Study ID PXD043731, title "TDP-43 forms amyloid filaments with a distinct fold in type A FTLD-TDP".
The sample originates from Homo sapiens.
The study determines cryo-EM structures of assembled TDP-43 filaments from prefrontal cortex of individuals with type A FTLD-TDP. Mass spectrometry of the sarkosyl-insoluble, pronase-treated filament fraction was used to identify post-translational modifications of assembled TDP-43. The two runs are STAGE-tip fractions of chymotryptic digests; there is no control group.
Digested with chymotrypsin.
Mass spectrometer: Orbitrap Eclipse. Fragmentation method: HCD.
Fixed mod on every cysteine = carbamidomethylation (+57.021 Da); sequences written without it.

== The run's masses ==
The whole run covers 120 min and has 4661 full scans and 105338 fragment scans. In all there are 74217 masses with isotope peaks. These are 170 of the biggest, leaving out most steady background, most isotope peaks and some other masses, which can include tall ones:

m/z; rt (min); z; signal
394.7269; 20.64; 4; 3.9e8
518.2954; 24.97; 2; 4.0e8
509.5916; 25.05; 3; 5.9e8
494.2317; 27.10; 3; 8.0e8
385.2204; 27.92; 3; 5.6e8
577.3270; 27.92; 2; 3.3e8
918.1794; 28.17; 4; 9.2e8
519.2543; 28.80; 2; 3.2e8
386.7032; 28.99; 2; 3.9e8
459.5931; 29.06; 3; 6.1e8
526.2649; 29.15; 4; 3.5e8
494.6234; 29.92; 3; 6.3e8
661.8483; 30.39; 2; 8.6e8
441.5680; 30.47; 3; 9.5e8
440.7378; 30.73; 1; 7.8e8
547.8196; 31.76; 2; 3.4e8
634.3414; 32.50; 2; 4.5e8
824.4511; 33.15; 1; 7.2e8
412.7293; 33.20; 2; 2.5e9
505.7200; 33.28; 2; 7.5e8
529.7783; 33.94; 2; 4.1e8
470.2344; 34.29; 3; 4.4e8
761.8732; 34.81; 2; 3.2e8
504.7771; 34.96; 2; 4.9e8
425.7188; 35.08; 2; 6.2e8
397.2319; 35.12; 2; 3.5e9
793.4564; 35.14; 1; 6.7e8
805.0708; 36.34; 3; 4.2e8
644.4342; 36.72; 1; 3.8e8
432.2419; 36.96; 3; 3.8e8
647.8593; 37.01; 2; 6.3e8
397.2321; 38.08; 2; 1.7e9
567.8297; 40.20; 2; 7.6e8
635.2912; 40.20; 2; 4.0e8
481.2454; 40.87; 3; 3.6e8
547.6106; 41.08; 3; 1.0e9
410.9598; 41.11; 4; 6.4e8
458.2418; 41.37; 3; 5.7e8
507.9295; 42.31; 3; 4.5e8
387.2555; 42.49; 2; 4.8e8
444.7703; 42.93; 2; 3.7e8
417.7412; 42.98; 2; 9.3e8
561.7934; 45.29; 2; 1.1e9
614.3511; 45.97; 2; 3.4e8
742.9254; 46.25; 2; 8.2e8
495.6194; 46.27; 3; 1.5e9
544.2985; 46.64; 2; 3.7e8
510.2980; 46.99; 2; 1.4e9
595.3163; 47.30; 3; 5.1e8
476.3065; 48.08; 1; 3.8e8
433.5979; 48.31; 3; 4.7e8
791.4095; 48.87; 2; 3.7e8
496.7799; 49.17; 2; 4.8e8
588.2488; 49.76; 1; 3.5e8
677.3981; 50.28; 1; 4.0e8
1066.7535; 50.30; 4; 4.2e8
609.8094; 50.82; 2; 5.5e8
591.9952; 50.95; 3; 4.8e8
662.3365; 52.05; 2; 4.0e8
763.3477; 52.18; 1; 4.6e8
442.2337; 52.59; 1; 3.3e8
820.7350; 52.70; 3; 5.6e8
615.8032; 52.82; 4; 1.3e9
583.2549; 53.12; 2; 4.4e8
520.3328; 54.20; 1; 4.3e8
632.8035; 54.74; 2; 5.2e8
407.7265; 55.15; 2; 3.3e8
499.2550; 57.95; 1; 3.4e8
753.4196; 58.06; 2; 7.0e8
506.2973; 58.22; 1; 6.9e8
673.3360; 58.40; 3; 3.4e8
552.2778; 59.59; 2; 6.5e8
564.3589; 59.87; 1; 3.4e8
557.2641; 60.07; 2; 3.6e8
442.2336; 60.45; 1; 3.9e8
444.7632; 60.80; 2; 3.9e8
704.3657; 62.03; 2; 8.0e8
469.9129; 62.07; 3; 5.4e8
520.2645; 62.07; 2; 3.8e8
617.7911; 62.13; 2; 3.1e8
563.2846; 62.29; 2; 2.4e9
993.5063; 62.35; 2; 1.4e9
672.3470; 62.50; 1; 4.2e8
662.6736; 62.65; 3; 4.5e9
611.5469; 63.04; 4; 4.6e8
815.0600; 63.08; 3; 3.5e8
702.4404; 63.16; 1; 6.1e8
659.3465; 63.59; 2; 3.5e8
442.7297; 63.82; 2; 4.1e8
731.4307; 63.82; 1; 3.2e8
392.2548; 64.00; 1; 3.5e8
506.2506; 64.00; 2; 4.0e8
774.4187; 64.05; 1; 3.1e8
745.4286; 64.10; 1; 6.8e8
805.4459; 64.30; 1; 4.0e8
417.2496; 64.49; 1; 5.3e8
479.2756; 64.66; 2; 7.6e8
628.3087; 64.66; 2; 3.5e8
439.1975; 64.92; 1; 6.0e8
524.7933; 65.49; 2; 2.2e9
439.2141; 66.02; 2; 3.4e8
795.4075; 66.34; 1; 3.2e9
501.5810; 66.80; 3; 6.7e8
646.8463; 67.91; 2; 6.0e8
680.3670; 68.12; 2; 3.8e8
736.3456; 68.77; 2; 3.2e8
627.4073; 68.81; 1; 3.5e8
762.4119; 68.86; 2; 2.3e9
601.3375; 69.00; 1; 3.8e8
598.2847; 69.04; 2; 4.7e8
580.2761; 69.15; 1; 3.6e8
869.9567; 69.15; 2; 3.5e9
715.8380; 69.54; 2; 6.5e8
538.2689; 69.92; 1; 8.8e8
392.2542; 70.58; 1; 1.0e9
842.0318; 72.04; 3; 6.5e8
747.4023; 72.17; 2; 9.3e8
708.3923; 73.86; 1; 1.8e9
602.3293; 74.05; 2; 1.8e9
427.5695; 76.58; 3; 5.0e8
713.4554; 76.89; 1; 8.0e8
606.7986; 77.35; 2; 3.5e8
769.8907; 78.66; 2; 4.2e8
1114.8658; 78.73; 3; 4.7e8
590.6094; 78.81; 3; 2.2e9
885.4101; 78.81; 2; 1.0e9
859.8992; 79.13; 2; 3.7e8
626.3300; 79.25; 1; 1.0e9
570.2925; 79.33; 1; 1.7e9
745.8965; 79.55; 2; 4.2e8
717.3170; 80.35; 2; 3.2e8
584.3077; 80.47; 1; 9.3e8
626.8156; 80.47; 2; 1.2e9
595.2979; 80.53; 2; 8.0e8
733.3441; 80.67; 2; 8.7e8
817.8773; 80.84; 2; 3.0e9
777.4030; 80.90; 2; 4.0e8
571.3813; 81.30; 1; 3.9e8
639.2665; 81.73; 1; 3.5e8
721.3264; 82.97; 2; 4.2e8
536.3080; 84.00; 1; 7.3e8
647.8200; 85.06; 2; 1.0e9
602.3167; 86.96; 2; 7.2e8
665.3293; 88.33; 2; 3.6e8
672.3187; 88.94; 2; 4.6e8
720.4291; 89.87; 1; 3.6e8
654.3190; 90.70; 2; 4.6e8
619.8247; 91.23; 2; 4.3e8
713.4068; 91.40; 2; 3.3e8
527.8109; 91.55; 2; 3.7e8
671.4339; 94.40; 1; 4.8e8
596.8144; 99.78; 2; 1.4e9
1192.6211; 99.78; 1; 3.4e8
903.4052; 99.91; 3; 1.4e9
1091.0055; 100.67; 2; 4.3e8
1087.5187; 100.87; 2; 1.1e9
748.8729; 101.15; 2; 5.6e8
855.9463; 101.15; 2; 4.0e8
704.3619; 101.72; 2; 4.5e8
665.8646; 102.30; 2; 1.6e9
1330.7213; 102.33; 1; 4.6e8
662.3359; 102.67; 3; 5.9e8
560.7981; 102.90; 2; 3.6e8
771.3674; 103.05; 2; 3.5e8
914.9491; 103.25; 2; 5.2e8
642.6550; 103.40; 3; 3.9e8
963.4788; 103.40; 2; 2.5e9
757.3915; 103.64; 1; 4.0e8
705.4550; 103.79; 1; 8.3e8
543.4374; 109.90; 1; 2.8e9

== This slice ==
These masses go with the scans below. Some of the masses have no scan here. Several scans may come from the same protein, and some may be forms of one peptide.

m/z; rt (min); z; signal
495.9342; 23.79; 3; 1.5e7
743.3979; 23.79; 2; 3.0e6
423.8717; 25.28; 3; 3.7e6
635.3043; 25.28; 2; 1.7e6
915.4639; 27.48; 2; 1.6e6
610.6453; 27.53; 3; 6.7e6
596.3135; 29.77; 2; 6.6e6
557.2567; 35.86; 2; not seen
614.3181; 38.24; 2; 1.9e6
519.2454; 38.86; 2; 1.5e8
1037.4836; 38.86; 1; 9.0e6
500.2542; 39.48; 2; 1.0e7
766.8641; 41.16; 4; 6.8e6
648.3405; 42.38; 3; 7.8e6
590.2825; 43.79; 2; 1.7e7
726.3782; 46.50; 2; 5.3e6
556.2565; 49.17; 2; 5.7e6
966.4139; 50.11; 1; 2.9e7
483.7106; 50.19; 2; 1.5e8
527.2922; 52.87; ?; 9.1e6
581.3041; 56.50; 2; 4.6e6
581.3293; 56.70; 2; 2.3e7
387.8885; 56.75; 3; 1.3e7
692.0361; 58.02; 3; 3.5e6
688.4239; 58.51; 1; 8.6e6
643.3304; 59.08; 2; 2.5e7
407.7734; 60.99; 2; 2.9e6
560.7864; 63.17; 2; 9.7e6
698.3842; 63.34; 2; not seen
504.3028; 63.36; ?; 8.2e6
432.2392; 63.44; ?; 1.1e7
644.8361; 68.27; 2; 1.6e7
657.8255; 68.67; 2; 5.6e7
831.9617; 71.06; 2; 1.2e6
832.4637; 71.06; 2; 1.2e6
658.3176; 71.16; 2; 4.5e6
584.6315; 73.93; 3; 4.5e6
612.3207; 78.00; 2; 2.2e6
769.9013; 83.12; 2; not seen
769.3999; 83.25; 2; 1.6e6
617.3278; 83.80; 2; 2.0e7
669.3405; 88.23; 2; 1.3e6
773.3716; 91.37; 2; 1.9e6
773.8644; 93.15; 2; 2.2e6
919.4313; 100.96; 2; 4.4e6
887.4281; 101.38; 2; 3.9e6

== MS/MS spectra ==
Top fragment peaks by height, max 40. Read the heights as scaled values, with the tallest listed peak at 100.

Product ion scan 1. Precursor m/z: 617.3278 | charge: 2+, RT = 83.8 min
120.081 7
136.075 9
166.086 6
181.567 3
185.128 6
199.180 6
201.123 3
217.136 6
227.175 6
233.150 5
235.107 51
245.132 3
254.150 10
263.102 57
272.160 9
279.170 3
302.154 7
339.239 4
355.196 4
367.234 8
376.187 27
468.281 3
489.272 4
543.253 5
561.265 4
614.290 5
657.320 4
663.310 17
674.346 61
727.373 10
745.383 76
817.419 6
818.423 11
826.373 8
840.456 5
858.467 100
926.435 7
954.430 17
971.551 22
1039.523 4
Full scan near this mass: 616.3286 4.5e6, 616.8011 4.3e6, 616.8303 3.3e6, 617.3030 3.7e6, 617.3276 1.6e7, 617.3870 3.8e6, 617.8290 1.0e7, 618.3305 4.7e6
Best match: DFILAPRSSDL
Confidence in the match: 0.90
Protein: Aquaporin-1 (AQP1, P29972)
Peaks accounted for:
120.081: imm. F
185.128: int(LA)
199.180: int(IL-CO)
227.175: int(IL)
235.107: a2
263.102: b2
376.187: b3
489.272: b4
543.253: int(PRSSD)
657.320: y6-NH3
674.346: y6
727.373: y7-H2O
745.383: y7
840.456: y8-H2O
858.467: y8
971.551: y9

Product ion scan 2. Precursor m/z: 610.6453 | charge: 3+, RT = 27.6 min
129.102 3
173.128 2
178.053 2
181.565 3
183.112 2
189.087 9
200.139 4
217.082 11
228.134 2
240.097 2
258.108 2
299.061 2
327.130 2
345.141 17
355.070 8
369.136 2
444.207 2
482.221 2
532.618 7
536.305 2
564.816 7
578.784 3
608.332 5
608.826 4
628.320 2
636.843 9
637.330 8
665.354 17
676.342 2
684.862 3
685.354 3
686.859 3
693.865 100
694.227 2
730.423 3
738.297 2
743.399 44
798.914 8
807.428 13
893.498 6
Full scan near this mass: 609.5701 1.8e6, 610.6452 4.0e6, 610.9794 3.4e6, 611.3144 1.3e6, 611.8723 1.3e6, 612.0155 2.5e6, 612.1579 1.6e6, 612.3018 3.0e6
Best match: SEQVGGGSGGAGRGGAASRVL
Confidence in the match: 0.90
Protein: Synapsin-1 (SYN1, P17600)
Peaks accounted for:
189.087: a2
200.139: int(QV-CO)
217.082: b2
228.134: int(QV)
240.097: int(EQ-H2O)
258.108: int(EQ)
327.130: b3-H2O
345.141: b3
444.207: b4
536.305: y12 2+
564.816: y13 2+
608.332: y14 2+
636.843: y15 2+
665.354: y16 2+
684.862: y17-H2O 2+
685.354: y17-NH3 2+
693.865: y17 2+
730.423: y8
743.399: y18 2+
798.914: y19-NH3 2+
807.428: y19 2+

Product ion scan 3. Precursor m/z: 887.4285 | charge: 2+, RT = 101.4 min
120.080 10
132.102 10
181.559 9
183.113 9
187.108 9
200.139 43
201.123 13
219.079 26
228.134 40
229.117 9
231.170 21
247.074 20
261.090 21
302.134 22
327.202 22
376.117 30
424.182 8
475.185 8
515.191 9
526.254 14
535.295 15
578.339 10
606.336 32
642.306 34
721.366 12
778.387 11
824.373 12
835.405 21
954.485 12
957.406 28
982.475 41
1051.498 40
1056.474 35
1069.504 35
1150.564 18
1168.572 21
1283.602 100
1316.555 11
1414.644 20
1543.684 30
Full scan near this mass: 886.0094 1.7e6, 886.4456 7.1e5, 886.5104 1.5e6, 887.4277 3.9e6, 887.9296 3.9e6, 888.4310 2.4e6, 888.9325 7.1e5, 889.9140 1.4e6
Best match: NLVAHAN(+0.98)GGFSVDMEVL
Confidence in the match: 0.99
Protein: Synapsin-1 (SYN1, P17600)
Peaks accounted for:
120.080: imm. F
132.102: y1
187.108: int(SV)
200.139: a2
201.123: int(EV-CO)
219.079: int(DM-CO)
228.134: b2
229.117: int(EV)
231.170: y2
247.074: int(DM)
261.090: int(ME)
302.134: int(SVD)
327.202: b3
376.117: int(DME)
475.185: int(VDME)
526.254: b11-H2O 2+
535.295: b5
578.339: a6
606.336: b6
642.306: b13 2+
721.366: b7
778.387: b8
835.405: b9
954.485: a10
982.475: b10
1051.498: b11-H2O
1069.504: b11
1150.564: b12-H2O
1168.572: b12
1283.602: b13
1414.644: b14
1543.684: b15

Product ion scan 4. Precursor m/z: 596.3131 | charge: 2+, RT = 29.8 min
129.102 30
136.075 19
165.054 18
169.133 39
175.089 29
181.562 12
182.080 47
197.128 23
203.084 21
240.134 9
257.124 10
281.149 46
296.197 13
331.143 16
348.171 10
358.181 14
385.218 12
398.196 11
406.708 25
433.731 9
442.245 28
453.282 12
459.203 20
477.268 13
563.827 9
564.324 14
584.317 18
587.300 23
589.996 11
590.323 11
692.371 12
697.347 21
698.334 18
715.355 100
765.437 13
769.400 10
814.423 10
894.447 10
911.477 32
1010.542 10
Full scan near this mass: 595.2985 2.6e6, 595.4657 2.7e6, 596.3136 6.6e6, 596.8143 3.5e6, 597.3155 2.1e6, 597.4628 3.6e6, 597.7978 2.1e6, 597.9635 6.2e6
Best match: MAQQKQPVVY
Confidence in the match: 0.99
Protein: Protein bassoon (BSN, Q9UPA5)
Peaks accounted for:
136.075: imm. Y
169.133: int(PV-CO)
175.089: a2
182.080: y1
197.128: int(PV)
203.084: b2
257.124: int(QQ)
281.149: y2
296.197: int(PVV)
331.143: b3
358.181: b6 2+
385.218: int(QQK)
398.196: b7-NH3 2+
406.708: b7 2+
453.282: int(KQPV)
459.203: b4
477.268: y4
587.300: b5
697.347: b6-H2O
698.334: b6-NH3
715.355: b6
894.447: b8-NH3
911.477: b8
1010.542: b9

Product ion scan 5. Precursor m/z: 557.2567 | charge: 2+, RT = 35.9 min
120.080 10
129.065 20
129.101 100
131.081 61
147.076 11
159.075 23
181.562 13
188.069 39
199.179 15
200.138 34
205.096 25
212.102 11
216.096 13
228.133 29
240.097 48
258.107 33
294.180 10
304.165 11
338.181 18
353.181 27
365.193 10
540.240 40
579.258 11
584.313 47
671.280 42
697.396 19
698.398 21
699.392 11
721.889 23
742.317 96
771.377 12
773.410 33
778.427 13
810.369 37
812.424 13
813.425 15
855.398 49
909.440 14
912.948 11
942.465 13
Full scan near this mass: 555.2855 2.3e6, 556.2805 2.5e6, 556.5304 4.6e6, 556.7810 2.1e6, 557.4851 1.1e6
Best match: EQIAMSDRY picked at isotope +1
Confidence in the match: 0.99
Protein: Synapsin-1 (SYN1, P17600) (or a close relative)
Peaks accounted for:
240.097: b2-H2O
258.107: b2
338.181: y2
353.181: b3-H2O
540.240: y4
671.280: y5
742.317: y6
855.398: y7

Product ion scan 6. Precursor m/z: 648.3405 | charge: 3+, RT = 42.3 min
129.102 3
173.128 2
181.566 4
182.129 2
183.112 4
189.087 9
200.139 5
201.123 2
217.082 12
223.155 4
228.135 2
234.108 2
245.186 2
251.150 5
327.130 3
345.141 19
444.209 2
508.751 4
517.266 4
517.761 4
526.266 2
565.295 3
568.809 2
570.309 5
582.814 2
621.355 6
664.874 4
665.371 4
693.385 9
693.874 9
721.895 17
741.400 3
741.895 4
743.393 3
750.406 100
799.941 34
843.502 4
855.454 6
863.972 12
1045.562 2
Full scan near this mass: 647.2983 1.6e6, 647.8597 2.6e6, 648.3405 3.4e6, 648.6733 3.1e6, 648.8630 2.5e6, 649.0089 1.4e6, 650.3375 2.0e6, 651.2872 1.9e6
Against scan 2, this peptide measures about 113.09 Da heavier. Recurring here: that scan's b2, b3 and b4. Shifted by that mass, divided by the ion's charge: that scan's y8 to 843.502 (y9 here), y13 2+ to 621.355 (y14 2+ here), y14 2+ to 664.874 (y15 2+ here), y15 2+ to 693.385 (y16 2+ here), y16 2+ to 721.895 (y17 2+ here).
Best match: SEQVGGGSGGAGRGGAASRVLL
Confidence in the match: 0.90
Protein: Synapsin-1 (SYN1, P17600)
Peaks accounted for:
189.087: a2
200.139: int(QV-CO)
217.082: b2
228.135: int(QV)
245.186: y2
327.130: b3-H2O
345.141: b3
444.209: b4
621.355: y14 2+
664.874: y15 2+
665.371: y15 2+ 13C
693.385: y16 2+
721.895: y17 2+
741.400: y18-H2O 2+
741.895: y18-NH3 2+
750.406: y18 2+
799.941: y19 2+
843.502: y9
855.454: y20-NH3 2+
863.972: y20 2+

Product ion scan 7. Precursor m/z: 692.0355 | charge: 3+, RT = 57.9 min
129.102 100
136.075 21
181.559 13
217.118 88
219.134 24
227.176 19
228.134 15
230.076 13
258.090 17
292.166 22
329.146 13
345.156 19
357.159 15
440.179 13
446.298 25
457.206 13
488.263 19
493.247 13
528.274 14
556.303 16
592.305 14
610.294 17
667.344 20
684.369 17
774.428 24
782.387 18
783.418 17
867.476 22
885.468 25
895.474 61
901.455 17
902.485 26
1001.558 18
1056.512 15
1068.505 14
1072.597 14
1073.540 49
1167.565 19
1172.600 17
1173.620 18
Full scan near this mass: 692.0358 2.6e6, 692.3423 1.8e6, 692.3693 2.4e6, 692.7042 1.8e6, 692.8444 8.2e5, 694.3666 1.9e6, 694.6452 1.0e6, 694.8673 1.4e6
Best match: KYPVGNNQTAVQDNVKVSL
Confidence in the match: 0.90
Protein: Aquaporin-1 (AQP1, P29972)
Peaks accounted for:
136.075: imm. Y
219.134: y2
292.166: b2
329.146: int(DNV)
446.298: y4
457.206: int(VQDN)
493.247: b9-NH3 2+
528.274: b5-NH3
610.294: int(PVGNNQ)
774.428: y7
885.468: y8-NH3
901.455: b8
902.485: y8
1001.558: y9
1056.512: b10-NH3
1072.597: y10
1073.540: b10
1172.600: b11

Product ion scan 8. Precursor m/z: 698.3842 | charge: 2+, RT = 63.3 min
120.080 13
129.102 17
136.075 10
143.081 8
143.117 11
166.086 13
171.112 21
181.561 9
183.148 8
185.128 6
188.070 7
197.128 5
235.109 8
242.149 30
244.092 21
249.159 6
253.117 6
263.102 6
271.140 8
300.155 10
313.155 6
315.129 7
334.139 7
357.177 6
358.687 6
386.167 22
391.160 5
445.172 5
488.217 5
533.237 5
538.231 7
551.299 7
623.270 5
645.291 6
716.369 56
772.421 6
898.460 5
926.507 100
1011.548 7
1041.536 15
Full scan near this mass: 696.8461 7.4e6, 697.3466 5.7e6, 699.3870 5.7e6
Best match: GLALDPIPGRQSTA
Confidence in the match: 0.90
Protein: Protein bassoon (BSN, Q9UPA5)
Peaks accounted for:
143.117: a2
171.112: b2
185.128: int(LA)
242.149: b3
300.155: int(ALD)
358.687: y7 2+
551.299: b11-NH3 2+
716.369: y7
926.507: y9
1041.536: y10

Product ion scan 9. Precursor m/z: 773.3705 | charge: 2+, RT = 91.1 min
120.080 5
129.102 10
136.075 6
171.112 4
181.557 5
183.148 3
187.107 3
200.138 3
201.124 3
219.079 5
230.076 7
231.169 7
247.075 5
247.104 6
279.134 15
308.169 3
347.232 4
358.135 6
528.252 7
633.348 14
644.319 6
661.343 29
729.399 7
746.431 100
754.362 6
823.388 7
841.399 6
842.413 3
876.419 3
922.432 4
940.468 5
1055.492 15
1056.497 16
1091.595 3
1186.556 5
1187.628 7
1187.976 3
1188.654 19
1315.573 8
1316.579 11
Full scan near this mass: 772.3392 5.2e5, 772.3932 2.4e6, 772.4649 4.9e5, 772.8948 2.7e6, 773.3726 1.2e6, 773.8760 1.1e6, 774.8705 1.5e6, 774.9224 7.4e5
Against scan 3, the neutral mass is about 228.12 Da lighter. The peaks in common include that scan's y2. Moved by the same mass, divided by the ion's charge: scan 3's b10 to 754.362 (b8 here), b11 to 841.399 (b9 here), b12 to 940.468 (b10 here), b13 to 1055.492 (b11 here), b13 2+ to 528.252 (b11 2+ here).
Best match: VAHANGGFSVDMEVL
Confidence in the match: 0.98
Protein: Synapsin-1 (SYN1, P17600)
Peaks accounted for:
120.080: imm. F
171.112: b2
231.169: y2
308.169: b3
528.252: b11 2+
754.362: b8
823.388: b9-H2O
841.399: b9
940.468: b10
1055.492: b11
1056.497: b11 13C
1315.573: b13
1316.579: b13 13C

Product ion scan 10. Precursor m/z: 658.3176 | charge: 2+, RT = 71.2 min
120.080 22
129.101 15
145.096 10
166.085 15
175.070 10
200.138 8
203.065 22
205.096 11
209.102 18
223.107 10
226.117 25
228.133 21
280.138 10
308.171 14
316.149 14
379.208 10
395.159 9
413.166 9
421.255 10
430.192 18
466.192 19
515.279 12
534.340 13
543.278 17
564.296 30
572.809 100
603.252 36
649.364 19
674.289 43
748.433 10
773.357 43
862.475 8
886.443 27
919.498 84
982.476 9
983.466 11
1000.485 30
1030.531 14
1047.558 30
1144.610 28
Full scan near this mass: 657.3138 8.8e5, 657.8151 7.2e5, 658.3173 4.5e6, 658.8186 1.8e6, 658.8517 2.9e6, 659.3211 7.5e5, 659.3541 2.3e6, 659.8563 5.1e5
Best match: SDLNLVAHAN(+0.98)GGF
Confidence in the match: 0.95
Protein: Synapsin-1 (SYN1, P17600)
Peaks accounted for:
120.080: imm. F
166.085: y1
175.070: a2
200.138: int(LN-CO)
203.065: b2
205.096: y2-H2O
209.102: int(AH)
223.107: y2
228.133: int(LN)
280.138: int(AHA)
308.171: int(VAH)
316.149: b3
379.208: int(VAHA)
395.159: y4
413.166: b4-NH3
421.255: int(LVAH)
430.192: b4
466.192: y5
515.279: a5
543.278: b5
603.252: y6
674.289: y7
773.357: y8
886.443: y9
983.466: y10-NH3
1000.485: y10

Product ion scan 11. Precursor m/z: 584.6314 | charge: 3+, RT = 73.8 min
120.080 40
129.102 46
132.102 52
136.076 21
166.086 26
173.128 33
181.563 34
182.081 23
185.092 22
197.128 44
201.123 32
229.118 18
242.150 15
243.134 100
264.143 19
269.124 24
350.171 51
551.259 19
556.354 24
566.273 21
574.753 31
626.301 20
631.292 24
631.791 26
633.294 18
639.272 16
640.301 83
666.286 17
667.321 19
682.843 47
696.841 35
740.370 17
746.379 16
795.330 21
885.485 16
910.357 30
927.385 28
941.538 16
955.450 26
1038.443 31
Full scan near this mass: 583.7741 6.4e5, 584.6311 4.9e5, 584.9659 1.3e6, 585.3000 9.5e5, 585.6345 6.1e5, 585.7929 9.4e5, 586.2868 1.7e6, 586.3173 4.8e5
Best match: IGDHQDEDKQLIVEL
Confidence in the match: 0.99
Protein: Synapsin-1 (SYN1, P17600)
Peaks accounted for:
132.102: y1
201.123: int(VE-CO)
229.118: int(VE)
242.150: int(QL)
243.134: y2-H2O
551.259: b5
574.753: b10-H2O 2+
631.292: b11-H2O 2+
631.791: b11-NH3 2+
640.301: b11 2+
666.286: b6
696.841: b12 2+
746.379: b13 2+
795.330: b7
910.357: b8
1038.443: b9

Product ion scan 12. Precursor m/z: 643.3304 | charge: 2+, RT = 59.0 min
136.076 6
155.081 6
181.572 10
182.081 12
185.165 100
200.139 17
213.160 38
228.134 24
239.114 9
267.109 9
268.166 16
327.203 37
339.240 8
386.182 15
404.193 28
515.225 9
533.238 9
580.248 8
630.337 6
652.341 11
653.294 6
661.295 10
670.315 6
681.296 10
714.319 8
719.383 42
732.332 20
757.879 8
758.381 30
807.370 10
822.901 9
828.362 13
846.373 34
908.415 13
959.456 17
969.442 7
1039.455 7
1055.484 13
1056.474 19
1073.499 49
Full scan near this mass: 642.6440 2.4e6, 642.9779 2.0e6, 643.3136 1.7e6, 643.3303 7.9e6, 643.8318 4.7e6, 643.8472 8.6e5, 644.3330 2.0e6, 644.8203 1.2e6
Best match: VINLNAQEHTF
Confidence in the match: 0.99
Protein: Protein bassoon (BSN, Q9UPA5)
Peaks accounted for:
185.165: a2
200.139: int(IN-CO)
213.160: b2
228.134: int(IN)
239.114: int(HT)
267.109: int(EH)
327.203: b3
386.182: y3-H2O
404.193: y3
515.225: y4-H2O
533.238: y4
661.295: y5
714.319: y6-H2O
732.332: y6
828.362: y7-H2O
846.373: y7
959.456: y8
1055.484: y9-H2O
1056.474: y9-NH3
1073.499: y9

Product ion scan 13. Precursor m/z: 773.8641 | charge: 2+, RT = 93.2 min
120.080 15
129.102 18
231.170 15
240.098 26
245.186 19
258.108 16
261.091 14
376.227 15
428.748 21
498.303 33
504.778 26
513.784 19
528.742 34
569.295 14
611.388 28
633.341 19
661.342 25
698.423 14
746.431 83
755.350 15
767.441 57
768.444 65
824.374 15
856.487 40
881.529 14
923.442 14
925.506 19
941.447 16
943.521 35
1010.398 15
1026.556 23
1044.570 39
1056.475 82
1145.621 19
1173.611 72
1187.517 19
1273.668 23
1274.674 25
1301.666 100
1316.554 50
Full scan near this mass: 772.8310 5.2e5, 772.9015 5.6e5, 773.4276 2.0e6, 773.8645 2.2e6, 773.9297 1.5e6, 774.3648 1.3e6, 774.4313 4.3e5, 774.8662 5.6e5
Against scan 9, this peptide measures about 0.99 Da heavier. The peaks in common include scan 9's y2. Shifted by that mass, divided by the ion's charge: scan 9's b8 to 755.350, b10 to 941.447, b11 to 1056.475, b11 2+ to 528.742, b13 to 1316.554.
Best match: VAHAN(+0.98)GGFSVDMEVL
Confidence in the match: 0.75
Protein: Synapsin-1 (SYN1, P17600), if the peptide is right
Peaks accounted for:
120.080: imm. F
231.170: y2
528.742: b11 2+
755.350: b8
824.374: b9-H2O
923.442: b10-H2O
941.447: b10
1056.475: b11
1187.517: b12
1316.554: b13

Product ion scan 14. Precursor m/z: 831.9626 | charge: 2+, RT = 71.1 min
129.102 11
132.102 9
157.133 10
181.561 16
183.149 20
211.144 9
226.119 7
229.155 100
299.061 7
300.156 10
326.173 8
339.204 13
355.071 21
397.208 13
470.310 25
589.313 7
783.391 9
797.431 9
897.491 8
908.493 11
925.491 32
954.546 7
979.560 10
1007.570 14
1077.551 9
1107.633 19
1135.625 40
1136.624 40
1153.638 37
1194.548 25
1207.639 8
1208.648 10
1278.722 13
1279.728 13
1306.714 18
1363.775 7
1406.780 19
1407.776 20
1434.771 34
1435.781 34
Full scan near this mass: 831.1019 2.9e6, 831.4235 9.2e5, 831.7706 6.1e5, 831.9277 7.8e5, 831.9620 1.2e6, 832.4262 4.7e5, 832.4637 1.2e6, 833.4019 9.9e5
Best match: ALDPIPGRQSTAVQPL
Confidence in the match: 0.99
Protein: Protein bassoon (BSN, Q9UPA5)
Peaks accounted for:
132.102: y1
157.133: a2
211.144: y2-H2O
226.119: int(QP)
229.155: y2
300.156: b3
326.173: int(LDP)
339.204: y3-H2O
397.208: b4
1135.625: y11-H2O
1136.624: b11
1153.638: y11
1207.639: b12
1208.648: b12 13C
1278.722: a13
1279.728: a13 13C
1306.714: b13
1363.775: y13
1406.780: a14
1407.776: a14 13C
1434.771: b14
1435.781: b14 13C

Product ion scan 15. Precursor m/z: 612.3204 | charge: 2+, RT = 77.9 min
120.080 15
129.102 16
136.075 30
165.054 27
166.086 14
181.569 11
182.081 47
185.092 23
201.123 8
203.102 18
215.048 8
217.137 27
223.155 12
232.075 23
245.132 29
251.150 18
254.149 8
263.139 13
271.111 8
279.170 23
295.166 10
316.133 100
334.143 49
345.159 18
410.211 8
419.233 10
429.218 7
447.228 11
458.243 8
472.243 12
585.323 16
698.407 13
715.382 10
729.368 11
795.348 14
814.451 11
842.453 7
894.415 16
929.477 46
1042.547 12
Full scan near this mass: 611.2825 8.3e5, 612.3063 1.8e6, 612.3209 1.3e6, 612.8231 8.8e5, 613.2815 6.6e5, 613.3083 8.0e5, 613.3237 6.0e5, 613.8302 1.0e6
Best match: ACLIKEVDIY
Confidence in the match: 0.99
Protein: Protein arginine N-methyltransferase 1 (PRMT1, Q99873) (or a close relative)
Peaks accounted for:
136.075: imm. Y
182.081: y1
232.075: b2
295.166: y2
345.159: b3
458.243: b4
472.243: int(KEVD)
715.382: b6
814.451: b7
929.477: b8

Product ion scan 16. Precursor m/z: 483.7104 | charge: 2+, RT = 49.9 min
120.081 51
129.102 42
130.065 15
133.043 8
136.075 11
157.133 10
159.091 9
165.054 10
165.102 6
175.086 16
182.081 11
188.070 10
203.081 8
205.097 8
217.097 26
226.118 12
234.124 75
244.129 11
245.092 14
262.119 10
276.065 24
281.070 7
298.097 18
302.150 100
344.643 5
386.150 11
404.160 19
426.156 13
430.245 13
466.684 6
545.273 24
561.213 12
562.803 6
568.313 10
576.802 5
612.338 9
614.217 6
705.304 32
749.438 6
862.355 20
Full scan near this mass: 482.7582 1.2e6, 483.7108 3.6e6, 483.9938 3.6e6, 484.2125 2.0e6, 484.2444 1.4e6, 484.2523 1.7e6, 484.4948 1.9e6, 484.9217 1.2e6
Best match: NFCDKPW
Confidence in the match: 0.99
Protein: Synapsin-1 (SYN1, P17600) (or a close relative)
Peaks accounted for:
120.081: imm. F
133.043: imm. C(cam)
159.091: imm. W
205.097: y1
234.124: a2
244.129: int(DK)
245.092: b2-NH3
262.119: b2
276.065: int(CD)
302.150: y2
344.643: y5-NH3 2+
404.160: int(CDK)
430.245: y3
545.273: y4
705.304: y5

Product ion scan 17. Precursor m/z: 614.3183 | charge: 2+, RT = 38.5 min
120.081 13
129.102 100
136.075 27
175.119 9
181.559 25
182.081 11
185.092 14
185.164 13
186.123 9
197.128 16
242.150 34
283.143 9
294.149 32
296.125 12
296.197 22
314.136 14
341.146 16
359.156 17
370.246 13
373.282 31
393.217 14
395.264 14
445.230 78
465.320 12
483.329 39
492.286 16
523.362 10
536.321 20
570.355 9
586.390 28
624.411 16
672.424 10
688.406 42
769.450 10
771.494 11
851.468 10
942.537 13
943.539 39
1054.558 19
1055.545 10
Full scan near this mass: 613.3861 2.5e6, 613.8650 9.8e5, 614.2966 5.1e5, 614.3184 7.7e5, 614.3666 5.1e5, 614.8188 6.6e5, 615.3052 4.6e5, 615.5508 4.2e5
Best match: SSTTYPVVVKM(+15.99)
Confidence in the match: 0.99
Protein: Synapsin-1 (SYN1, P17600)
Peaks accounted for:
136.075: imm. Y
294.149: y2
359.156: b4-H2O
393.217: y3
492.286: y4
624.411: y6-CH4SO
688.406: y6
851.468: y7

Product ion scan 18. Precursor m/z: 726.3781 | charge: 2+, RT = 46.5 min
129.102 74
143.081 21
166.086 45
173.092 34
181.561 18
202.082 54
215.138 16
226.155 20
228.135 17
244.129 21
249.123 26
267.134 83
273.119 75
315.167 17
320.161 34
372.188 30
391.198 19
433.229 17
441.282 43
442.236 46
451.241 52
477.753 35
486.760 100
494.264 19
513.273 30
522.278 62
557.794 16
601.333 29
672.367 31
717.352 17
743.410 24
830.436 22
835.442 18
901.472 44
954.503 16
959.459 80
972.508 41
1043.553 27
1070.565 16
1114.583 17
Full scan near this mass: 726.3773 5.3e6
Best match: SNAVKQTTAAAAATF
Confidence in the match: 0.99
Protein: Synapsin-1 (SYN1, P17600)
Peaks accounted for:
143.081: int(AA)
166.086: y1
173.092: int(TA)
202.082: b2
244.129: int(TAA)
249.123: y2-H2O
267.134: y2
273.119: b3
315.167: int(TAAA)
320.161: y3-H2O
372.188: b4
391.198: y4-H2O
442.236: b9-H2O 2+
451.241: b9 2+
477.753: b10-H2O 2+
486.760: b10 2+
513.273: b11-H2O 2+
522.278: b11 2+
557.794: b12 2+
830.436: b8
901.472: b9
954.503: b10-H2O
972.508: b10
1043.553: b11
1114.583: b12

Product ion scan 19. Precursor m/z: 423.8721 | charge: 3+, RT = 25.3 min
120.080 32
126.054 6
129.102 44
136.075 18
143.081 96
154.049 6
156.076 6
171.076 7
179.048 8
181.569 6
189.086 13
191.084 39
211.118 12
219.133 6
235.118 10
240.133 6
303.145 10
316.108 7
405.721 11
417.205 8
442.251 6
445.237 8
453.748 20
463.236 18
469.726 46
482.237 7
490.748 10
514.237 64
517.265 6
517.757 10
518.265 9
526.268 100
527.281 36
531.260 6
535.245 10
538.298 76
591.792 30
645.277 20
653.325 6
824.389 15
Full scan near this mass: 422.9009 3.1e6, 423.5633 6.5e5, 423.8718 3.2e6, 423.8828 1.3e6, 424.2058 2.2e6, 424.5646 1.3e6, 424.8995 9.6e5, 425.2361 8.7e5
Best match: SMARNGDYRSL
Confidence in the match: 0.99
Protein: Synapsin-1 (SYN1, P17600)
Peaks accounted for:
136.075: imm. Y
191.084: a2
219.133: y2
482.237: y8-NH3 2+
490.748: y8 2+
517.265: y9-H2O 2+
517.757: y9-NH3 2+
526.268: y9 2+
538.298: y4
591.792: y10 2+
653.325: y5
824.389: y7

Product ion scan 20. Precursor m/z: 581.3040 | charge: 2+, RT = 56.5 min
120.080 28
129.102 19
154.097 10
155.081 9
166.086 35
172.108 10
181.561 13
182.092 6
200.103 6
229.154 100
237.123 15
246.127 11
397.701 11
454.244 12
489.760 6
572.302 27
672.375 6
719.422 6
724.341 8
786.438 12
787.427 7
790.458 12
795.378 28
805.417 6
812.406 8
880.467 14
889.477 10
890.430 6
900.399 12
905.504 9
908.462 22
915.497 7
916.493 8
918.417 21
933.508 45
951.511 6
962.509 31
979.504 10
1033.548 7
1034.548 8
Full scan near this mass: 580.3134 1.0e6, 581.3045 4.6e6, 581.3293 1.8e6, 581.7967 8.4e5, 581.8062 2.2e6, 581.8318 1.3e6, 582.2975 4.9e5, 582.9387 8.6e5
Best match: QAGDAARAAIAF
Confidence in the match: 0.99
Protein: Synaptogyrin-3 (SYNGR3, O43761)
Peaks accounted for:
120.080: imm. F
166.086: y1
172.108: a2
182.092: b2-H2O
200.103: b2
237.123: y2
397.701: b9-H2O 2+
454.244: b10-H2O 2+
489.760: b11-H2O 2+
572.302: prec-H2O 2+
719.422: y7
724.341: b8-NH3
790.458: y8
795.378: b9-NH3
812.406: b9
908.462: b10-NH3
962.509: y10
979.504: b11-NH3
1033.548: y11
1034.548: y11 13C

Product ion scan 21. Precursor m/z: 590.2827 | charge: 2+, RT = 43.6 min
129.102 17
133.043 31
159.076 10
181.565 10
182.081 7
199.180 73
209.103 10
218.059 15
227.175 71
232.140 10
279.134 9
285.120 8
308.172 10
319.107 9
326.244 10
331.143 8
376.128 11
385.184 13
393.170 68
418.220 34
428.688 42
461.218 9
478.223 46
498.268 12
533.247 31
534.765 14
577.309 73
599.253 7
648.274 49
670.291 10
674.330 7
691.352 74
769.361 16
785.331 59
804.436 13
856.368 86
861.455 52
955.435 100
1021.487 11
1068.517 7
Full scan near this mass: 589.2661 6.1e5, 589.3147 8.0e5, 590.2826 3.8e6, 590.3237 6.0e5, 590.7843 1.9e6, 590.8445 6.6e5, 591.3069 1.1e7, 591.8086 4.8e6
Best match: TGCGINPARSF
Confidence in the match: 0.99
Protein: Aquaporin-1 (AQP1, P29972)
Peaks accounted for:
133.043: imm. C(cam)
159.076: b2
319.107: b3
331.143: int(CGI)
376.128: b4
577.309: y5
674.330: y6-NH3
691.352: y6
804.436: y7
861.455: y8
1021.487: y9

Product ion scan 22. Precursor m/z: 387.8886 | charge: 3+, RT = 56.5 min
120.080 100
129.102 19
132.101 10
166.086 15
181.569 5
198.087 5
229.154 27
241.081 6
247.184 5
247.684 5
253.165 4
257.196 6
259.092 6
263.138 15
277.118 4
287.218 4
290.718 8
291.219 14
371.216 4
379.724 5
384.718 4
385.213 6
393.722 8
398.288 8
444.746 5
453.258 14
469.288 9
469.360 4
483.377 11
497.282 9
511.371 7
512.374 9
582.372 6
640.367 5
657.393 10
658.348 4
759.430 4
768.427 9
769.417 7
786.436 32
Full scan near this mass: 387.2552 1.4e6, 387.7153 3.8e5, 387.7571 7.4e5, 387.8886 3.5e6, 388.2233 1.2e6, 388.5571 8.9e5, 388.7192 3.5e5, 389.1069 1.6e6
Best match: KKLGTEEFPL
Confidence in the match: 0.99
Protein: Synapsin-1 (SYN1, P17600)
Peaks accounted for:
120.080: imm. F
129.102: b2 2+
132.101: y1
229.154: y2
241.081: int(EE-H2O)
257.196: b2
259.092: int(EE)
277.118: int(EF)
384.718: b7-H2O 2+
385.213: b7-NH3 2+
393.722: b7 2+
640.367: b6-NH3
657.393: b6
768.427: b7-H2O
769.417: b7-NH3
786.436: b7

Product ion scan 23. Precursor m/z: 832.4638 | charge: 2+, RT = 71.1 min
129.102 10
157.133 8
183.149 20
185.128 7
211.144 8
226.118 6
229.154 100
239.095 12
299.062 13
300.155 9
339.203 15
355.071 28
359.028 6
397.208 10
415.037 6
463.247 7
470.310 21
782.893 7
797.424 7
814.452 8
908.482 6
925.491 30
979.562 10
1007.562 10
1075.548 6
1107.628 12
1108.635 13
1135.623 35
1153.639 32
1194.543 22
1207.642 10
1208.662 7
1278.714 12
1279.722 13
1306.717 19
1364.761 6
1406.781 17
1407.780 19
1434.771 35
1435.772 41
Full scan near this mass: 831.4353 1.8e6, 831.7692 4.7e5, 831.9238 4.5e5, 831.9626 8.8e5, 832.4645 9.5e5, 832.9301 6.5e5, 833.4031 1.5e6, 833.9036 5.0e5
Best match: ALDPIPGRQSTAVQPL picked at isotope +1
Confidence in the match: 0.90
Protein: Protein bassoon (BSN, Q9UPA5)
Peaks accounted for:
157.133: a2
185.128: b2
211.144: y2-H2O
229.154: y2
300.155: b3
339.203: y3-H2O
397.208: b4
1135.623: y11-H2O
1153.639: y11
1207.642: b12
1278.714: a13
1279.722: a13 13C
1306.717: b13
1406.781: a14
1407.780: a14 13C
1434.771: b14
1435.772: b14 13C

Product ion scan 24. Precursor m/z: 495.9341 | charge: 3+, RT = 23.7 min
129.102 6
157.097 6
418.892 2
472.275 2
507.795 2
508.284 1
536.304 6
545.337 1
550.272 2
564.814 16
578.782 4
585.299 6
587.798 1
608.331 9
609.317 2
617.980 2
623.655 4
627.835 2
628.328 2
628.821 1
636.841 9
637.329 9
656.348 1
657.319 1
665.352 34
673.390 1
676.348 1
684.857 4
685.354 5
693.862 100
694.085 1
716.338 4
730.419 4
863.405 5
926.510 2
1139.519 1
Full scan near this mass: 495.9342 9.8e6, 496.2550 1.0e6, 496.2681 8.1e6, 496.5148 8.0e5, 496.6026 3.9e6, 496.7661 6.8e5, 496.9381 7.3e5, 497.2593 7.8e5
Compared with scan 2, the neutral mass is about 344.13 Da lighter. The peaks in common include that scan's y8, y12 2+, y13 2+, y14 2+, y15 2+, y16 2+ and y17 2+.
Best match: VGGGSGGAGRGGAASRVL
Confidence in the match: 0.99
Protein: Synapsin-1 (SYN1, P17600)
Peaks accounted for:
129.102: a2
157.097: b2
472.275: y10 2+
507.795: y11 2+
536.304: y12 2+
545.337: y5
564.814: y13 2+
608.331: y14 2+
627.835: y15-H2O 2+
636.841: y15 2+
656.348: y16-H2O 2+
665.352: y16 2+
684.857: y17-H2O 2+
685.354: y17-NH3 2+
693.862: y17 2+
730.419: y8
926.510: y10-NH3

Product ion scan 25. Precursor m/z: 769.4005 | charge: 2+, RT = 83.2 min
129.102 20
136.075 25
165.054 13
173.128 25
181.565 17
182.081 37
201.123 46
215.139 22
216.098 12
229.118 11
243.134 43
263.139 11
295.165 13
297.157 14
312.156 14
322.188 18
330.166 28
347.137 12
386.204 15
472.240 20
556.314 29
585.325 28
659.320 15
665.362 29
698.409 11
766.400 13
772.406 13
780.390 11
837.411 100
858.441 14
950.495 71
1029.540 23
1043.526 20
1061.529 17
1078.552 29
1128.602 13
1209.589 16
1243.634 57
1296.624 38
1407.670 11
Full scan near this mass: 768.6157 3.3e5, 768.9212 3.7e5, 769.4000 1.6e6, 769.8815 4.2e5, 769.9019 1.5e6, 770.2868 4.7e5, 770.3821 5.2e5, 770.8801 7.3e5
Against scan 15, the neutral mass is about 314.16 Da heavier. Shared peaks include that scan's y1 and y2. Moved by the same mass: scan 15's b3 to 659.320 (b6 here), b4 to 772.406 (b7 here), b6 to 1029.540 (b9 here), b7 to 1128.602 (b10 here), b8 to 1243.634 (b11 here).
Best match: VTNACLIKEVDIY
Confidence in the match: 0.99
Protein: Protein arginine N-methyltransferase 1 (PRMT1, Q99873) (or a close relative)
Peaks accounted for:
136.075: imm. Y
173.128: a2
182.081: y1
201.123: b2
295.165: y2
297.157: b3-H2O
386.204: b4
472.240: int(KEVD)
659.320: b6
766.400: y6
772.406: b7
1029.540: b9
1128.602: b10
1243.634: b11

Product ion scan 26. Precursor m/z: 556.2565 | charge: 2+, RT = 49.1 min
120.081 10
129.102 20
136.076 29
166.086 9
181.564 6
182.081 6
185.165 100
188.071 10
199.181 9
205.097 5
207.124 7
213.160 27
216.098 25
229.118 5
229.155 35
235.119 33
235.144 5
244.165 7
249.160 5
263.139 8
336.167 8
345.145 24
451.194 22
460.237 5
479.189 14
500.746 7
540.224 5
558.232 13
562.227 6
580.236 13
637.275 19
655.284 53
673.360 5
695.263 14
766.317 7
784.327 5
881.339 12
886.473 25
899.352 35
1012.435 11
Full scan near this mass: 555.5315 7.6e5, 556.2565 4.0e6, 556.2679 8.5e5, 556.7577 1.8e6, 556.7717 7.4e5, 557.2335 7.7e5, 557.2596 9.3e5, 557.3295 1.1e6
Best match: VIDEPHTDW
Confidence in the match: 0.99
Protein: Synapsin-1 (SYN1, P17600)
Peaks accounted for:
185.165: a2
205.097: y1
207.124: int(PH-CO)
213.160: b2
229.118: int(ID)
235.119: int(PH)
336.167: int(PHT)
451.194: int(PHTD)
479.189: int(DEPH)
540.224: y4-H2O
558.232: y4
637.275: y5-H2O
655.284: y5
766.317: y6-H2O
784.327: y6
881.339: y7-H2O
899.352: y7
1012.435: y8

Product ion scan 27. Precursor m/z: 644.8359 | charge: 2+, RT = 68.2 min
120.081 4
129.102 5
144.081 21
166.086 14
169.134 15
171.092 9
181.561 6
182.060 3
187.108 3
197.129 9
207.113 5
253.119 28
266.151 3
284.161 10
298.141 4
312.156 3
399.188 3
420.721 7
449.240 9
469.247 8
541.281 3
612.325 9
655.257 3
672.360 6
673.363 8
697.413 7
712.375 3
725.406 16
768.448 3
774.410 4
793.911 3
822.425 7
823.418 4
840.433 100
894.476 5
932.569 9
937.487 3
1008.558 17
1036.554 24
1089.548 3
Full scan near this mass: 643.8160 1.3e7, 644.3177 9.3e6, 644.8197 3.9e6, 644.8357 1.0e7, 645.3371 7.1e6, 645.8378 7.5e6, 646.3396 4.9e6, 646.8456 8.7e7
Best match: GAGRAGAALDPVSF
Confidence in the match: 0.99
Protein: Synaptogyrin-3 (SYNGR3, O43761)
Peaks accounted for:
120.081: imm. F
166.086: y1
169.134: int(PV-CO)
187.108: int(VS)
197.129: int(PV)
253.119: y2
266.151: int(PVS-H2O)
284.161: int(PVS)
312.156: int(DPV)
399.188: int(DPVS)
420.721: b10 2+
449.240: y4
469.247: b11 2+
541.281: b7
612.325: b8
697.413: a9
725.406: b9
822.425: b10-H2O
840.433: b10
937.487: b11
1008.558: a12
1036.554: b12

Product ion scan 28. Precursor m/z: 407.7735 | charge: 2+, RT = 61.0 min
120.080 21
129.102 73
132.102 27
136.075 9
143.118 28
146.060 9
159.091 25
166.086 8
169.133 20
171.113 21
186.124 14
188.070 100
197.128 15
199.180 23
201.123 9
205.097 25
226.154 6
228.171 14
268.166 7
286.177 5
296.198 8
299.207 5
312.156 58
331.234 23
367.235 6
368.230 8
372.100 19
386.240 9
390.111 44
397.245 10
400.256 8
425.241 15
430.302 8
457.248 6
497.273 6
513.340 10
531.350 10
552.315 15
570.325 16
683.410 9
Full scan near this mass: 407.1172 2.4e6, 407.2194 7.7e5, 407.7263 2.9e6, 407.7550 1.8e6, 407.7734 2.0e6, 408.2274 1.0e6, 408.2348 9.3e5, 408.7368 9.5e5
Best match: VALTVKAL
Confidence in the match: 0.98
Protein: Synaptogyrin-3 (SYNGR3, O43761)
Peaks accounted for:
132.102: y1
143.118: a2
171.113: b2
331.234: y3
367.235: b4-H2O
430.302: y4
513.340: y5-H2O
531.350: y5

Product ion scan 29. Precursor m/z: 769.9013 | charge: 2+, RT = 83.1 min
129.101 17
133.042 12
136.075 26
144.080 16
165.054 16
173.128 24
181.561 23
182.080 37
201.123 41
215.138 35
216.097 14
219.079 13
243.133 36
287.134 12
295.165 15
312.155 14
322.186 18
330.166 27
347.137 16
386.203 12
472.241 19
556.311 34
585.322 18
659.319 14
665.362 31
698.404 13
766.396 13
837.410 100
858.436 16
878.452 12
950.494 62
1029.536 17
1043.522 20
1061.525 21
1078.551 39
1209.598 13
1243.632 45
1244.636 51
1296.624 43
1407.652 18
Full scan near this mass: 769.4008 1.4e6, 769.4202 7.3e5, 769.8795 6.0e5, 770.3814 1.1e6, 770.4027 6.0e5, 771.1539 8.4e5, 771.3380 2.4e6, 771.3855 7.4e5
Best match: VTNACLIKEVDIY picked at isotope +1
Confidence in the match: 0.99
Protein: Protein arginine N-methyltransferase 1 (PRMT1, Q99873) (or a close relative)
Peaks accounted for:
133.042: imm. C(cam)
136.075: imm. Y
173.128: a2
182.080: y1
201.123: b2
287.134: int(TNA)
295.165: y2
386.203: b4
472.241: int(KEVD)
659.319: b6
766.396: y6
1029.536: b9
1243.632: b11
1244.636: b11 13C

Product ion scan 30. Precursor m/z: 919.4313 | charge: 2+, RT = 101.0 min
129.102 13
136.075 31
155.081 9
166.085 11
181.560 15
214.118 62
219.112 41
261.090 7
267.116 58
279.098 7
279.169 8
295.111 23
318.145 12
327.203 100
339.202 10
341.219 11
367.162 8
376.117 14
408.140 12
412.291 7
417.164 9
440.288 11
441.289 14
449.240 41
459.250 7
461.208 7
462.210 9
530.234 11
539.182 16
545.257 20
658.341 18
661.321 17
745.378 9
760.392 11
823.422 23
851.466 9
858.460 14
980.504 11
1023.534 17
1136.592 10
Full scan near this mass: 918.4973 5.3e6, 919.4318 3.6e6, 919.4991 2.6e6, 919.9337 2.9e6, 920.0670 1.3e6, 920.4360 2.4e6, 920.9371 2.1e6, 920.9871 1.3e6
Best match: YMEDYLTVKTGEEIF
Confidence in the match: 0.90
Protein: Protein arginine N-methyltransferase 1 (PRMT1, Q99873)
Peaks accounted for:
136.075: imm. Y
166.085: y1
267.116: a2
279.169: y2
295.111: b2
376.117: int(MED)
408.140: int(EDY)
417.164: int(TGEE)
539.182: b4
823.422: y7
1023.534: y9

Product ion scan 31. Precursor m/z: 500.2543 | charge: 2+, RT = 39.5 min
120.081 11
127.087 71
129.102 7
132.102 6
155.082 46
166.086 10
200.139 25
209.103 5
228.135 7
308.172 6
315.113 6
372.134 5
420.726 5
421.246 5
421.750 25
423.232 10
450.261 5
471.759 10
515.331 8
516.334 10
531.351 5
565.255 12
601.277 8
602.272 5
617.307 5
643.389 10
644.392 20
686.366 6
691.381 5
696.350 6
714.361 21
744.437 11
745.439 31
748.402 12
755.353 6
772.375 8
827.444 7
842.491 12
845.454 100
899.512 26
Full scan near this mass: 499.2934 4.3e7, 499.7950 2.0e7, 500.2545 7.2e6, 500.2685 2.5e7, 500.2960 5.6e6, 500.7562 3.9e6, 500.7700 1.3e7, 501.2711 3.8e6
Best match: NLVAHANGGF
Confidence in the match: 0.90
Protein: Synapsin-1 (SYN1, P17600)
Peaks accounted for:
120.081: imm. F
166.086: y1
200.139: a2
228.135: b2
602.272: y6
755.353: y8-NH3
772.375: y8
Likely also present: GPPGCGKTLL, 2+, precursor 500.27. Ions: y1 132.102, b2 155.082, y5 531.351, y6 691.381, y7 748.402, y8 845.454

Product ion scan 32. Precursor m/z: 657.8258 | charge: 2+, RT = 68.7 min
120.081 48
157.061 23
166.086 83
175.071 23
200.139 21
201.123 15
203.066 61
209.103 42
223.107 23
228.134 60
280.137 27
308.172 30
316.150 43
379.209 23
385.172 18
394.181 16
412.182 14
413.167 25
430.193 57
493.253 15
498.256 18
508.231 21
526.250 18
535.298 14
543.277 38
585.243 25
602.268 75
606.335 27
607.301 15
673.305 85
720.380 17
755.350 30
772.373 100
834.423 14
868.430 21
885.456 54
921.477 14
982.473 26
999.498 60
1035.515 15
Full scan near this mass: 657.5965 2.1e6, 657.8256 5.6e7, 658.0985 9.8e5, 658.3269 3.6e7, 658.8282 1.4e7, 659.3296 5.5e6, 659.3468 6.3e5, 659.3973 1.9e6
Relative to scan 10, this peptide measures about 0.98 Da lighter. Recurring here: that scan's b2, b3, b4, b5, y1 and y2. Moved by the same mass: that scan's y6 to 602.268, y7 to 673.305, y8 to 772.373, y9 to 885.456, y10 to 999.498.
Best match: SDLNLVAHANGGF
Confidence in the match: 0.99
Protein: Synapsin-1 (SYN1, P17600)
Peaks accounted for:
120.081: imm. F
166.086: y1
175.071: a2
200.139: int(LN-CO)
203.066: b2
209.103: int(AH)
223.107: y2
228.134: int(LN)
308.172: int(VAH)
316.150: b3
379.209: int(VAHA)
394.181: int(AHAN)
412.182: b4-H2O
413.167: b4-NH3
430.193: b4
526.250: b5-NH3
543.277: b5
585.243: y6-NH3
602.268: y6
673.305: y7
755.350: y8-NH3
772.373: y8
868.430: y9-NH3
885.456: y9
921.477: b9
982.473: y10-NH3
999.498: y10
1035.515: b10

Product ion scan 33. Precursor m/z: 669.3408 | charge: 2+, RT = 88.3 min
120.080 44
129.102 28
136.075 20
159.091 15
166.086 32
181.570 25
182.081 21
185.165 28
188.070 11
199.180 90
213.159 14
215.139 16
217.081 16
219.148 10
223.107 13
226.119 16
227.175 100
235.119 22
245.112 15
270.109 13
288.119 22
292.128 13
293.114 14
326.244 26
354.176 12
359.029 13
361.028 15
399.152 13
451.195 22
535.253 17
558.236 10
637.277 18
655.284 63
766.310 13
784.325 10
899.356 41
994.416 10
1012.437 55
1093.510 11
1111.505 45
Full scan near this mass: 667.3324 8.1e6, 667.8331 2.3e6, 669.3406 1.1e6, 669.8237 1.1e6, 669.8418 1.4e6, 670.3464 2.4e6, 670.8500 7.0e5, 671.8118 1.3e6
Against scan 26, the neutral mass is about 226.17 Da heavier. The peaks in common include scan 26's y4, y5, y6, y7 and y8.
Best match: LLVIDEPHTDW
Confidence in the match: 0.99
Protein: Synapsin-1 (SYN1, P17600)
Peaks accounted for:
159.091: imm. W
185.165: int(LV-CO)
199.180: a2
213.159: int(LV)
217.081: int(TD)
227.175: b2
235.119: int(PH)
326.244: b3
451.195: int(PHTD)
558.236: y4
637.277: y5-H2O
655.284: y5
766.310: y6-H2O
784.325: y6
899.356: y7
1012.437: y8
1111.505: y9

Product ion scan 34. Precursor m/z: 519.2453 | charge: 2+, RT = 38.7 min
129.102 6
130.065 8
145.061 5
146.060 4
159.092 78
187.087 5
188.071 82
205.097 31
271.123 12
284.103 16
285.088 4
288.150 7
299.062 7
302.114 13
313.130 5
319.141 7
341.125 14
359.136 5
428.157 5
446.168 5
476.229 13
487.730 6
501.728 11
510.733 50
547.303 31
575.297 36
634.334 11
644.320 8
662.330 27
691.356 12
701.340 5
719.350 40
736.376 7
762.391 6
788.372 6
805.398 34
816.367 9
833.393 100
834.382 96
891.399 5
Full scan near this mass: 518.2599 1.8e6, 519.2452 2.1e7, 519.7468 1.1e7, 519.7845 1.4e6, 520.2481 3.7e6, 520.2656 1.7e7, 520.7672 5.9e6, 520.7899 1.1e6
Best match: MRTSVSGNW
Confidence in the match: 0.99
Protein: Synapsin-1 (SYN1, P17600)
Peaks accounted for:
145.061: int(SG)
159.092: imm. W
187.087: y1-H2O
205.097: y1
271.123: b2-NH3
288.150: b2
302.114: y2-NH3
319.141: y2
359.136: y3-NH3
446.168: y4-NH3
476.229: b4
510.733: prec-NH3 2+
547.303: a5
575.297: b5
634.334: a6
644.320: b6-H2O
662.330: b6
691.356: a7
701.340: b7-H2O
719.350: b7
805.398: a8
816.367: b8-NH3
833.393: b8

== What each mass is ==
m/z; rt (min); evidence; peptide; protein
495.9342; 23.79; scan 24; VGGGSGGAGRGGAASRVL; SYN1
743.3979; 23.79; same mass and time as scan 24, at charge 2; VGGGSGGAGRGGAASRVL; SYN1
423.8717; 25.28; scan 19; SMARNGDYRSL; SYN1
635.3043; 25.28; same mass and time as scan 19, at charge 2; SMARNGDYRSL; SYN1
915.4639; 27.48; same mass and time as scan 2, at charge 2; SEQVGGGSGGAGRGGAASRVL; SYN1
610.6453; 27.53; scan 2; SEQVGGGSGGAGRGGAASRVL; SYN1
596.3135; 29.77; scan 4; MAQQKQPVVY; BSN
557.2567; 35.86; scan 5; EQIAMSDRY picked at isotope +1; SYN1 (or a close relative)
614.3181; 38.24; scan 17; SSTTYPVVVKM(+15.99); SYN1
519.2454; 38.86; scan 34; MRTSVSGNW; SYN1
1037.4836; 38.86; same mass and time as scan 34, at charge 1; MRTSVSGNW; SYN1
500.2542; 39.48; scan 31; NLVAHANGGF; SYN1
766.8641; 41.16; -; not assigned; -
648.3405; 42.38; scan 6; SEQVGGGSGGAGRGGAASRVLL; SYN1
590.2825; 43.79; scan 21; TGCGINPARSF; AQP1
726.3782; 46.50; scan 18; SNAVKQTTAAAAATF; SYN1
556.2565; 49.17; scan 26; VIDEPHTDW; SYN1
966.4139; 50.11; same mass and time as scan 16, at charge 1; NFCDKPW; SYN1 (or a close relative)
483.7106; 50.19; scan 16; NFCDKPW; SYN1 (or a close relative)
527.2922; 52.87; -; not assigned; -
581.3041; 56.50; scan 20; QAGDAARAAIAF; SYNGR3
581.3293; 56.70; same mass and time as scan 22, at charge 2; KKLGTEEFPL; SYN1
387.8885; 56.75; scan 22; KKLGTEEFPL; SYN1
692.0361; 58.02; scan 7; KYPVGNNQTAVQDNVKVSL; AQP1
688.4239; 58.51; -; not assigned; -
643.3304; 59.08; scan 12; VINLNAQEHTF; BSN
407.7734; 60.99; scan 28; VALTVKAL; SYNGR3
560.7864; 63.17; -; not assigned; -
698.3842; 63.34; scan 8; GLALDPIPGRQSTA; BSN
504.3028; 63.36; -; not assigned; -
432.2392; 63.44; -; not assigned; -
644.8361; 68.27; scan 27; GAGRAGAALDPVSF; SYNGR3
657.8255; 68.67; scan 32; SDLNLVAHANGGF; SYN1
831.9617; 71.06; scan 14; ALDPIPGRQSTAVQPL; BSN
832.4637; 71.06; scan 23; ALDPIPGRQSTAVQPL picked at isotope +1; BSN
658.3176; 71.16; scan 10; SDLNLVAHAN(+0.98)GGF; SYN1
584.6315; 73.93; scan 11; IGDHQDEDKQLIVEL; SYN1
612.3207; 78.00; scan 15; ACLIKEVDIY; PRMT1 (or a close relative)
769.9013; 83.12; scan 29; VTNACLIKEVDIY picked at isotope +1; PRMT1 (or a close relative)
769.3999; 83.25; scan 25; VTNACLIKEVDIY; PRMT1 (or a close relative)
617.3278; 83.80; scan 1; DFILAPRSSDL; AQP1
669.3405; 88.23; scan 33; LLVIDEPHTDW; SYN1
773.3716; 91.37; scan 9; VAHANGGFSVDMEVL; SYN1
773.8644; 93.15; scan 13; VAHAN(+0.98)GGFSVDMEVL (uncertain); SYN1, if the peptide is right
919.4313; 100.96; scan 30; YMEDYLTVKTGEEIF; PRMT1
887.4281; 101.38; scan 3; NLVAHAN(+0.98)GGFSVDMEVL; SYN1

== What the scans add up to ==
- Scans 1, 7 and 21: 3 peptides of Aquaporin-1 (AQP1, P29972). These scans cover residues 36-54, 187-197 and 228-238 of its 269 residues.
- Scans 2, 3, 5, 6, 9, 10, 11, 16, 17, 18, 19, 22, 24, 26, 31, 32, 33 and 34: 17 peptides of Synapsin-1 (SYN1, P17600). These scans cover residues 81-126, 149-168, 191-201, 221-227, 237-246, 260-270, 327-335, 345-353 and 395-409 of its 705 residues. 2 of the peptides could also come from a close relative. Scan 13 may belong here too.
- Scans 4, 8, 12, 14 and 23: 4 peptides of Protein bassoon (BSN, Q9UPA5). These scans cover residues 1697-1725 and 1742-1751 of its 3926 residues.
- Scans 15, 25, 29 and 30: 3 peptides of Protein arginine N-methyltransferase 1 (PRMT1, Q99873). These scans cover residues 246-258 and 318-332 of its 371 residues. 2 of the peptides could also come from a close relative.
- Scans 20, 27 and 28: 3 peptides of Synaptogyrin-3 (SYNGR3, O43761). These scans cover residues 7-20, 141-152 and 161-168 of its 229 residues.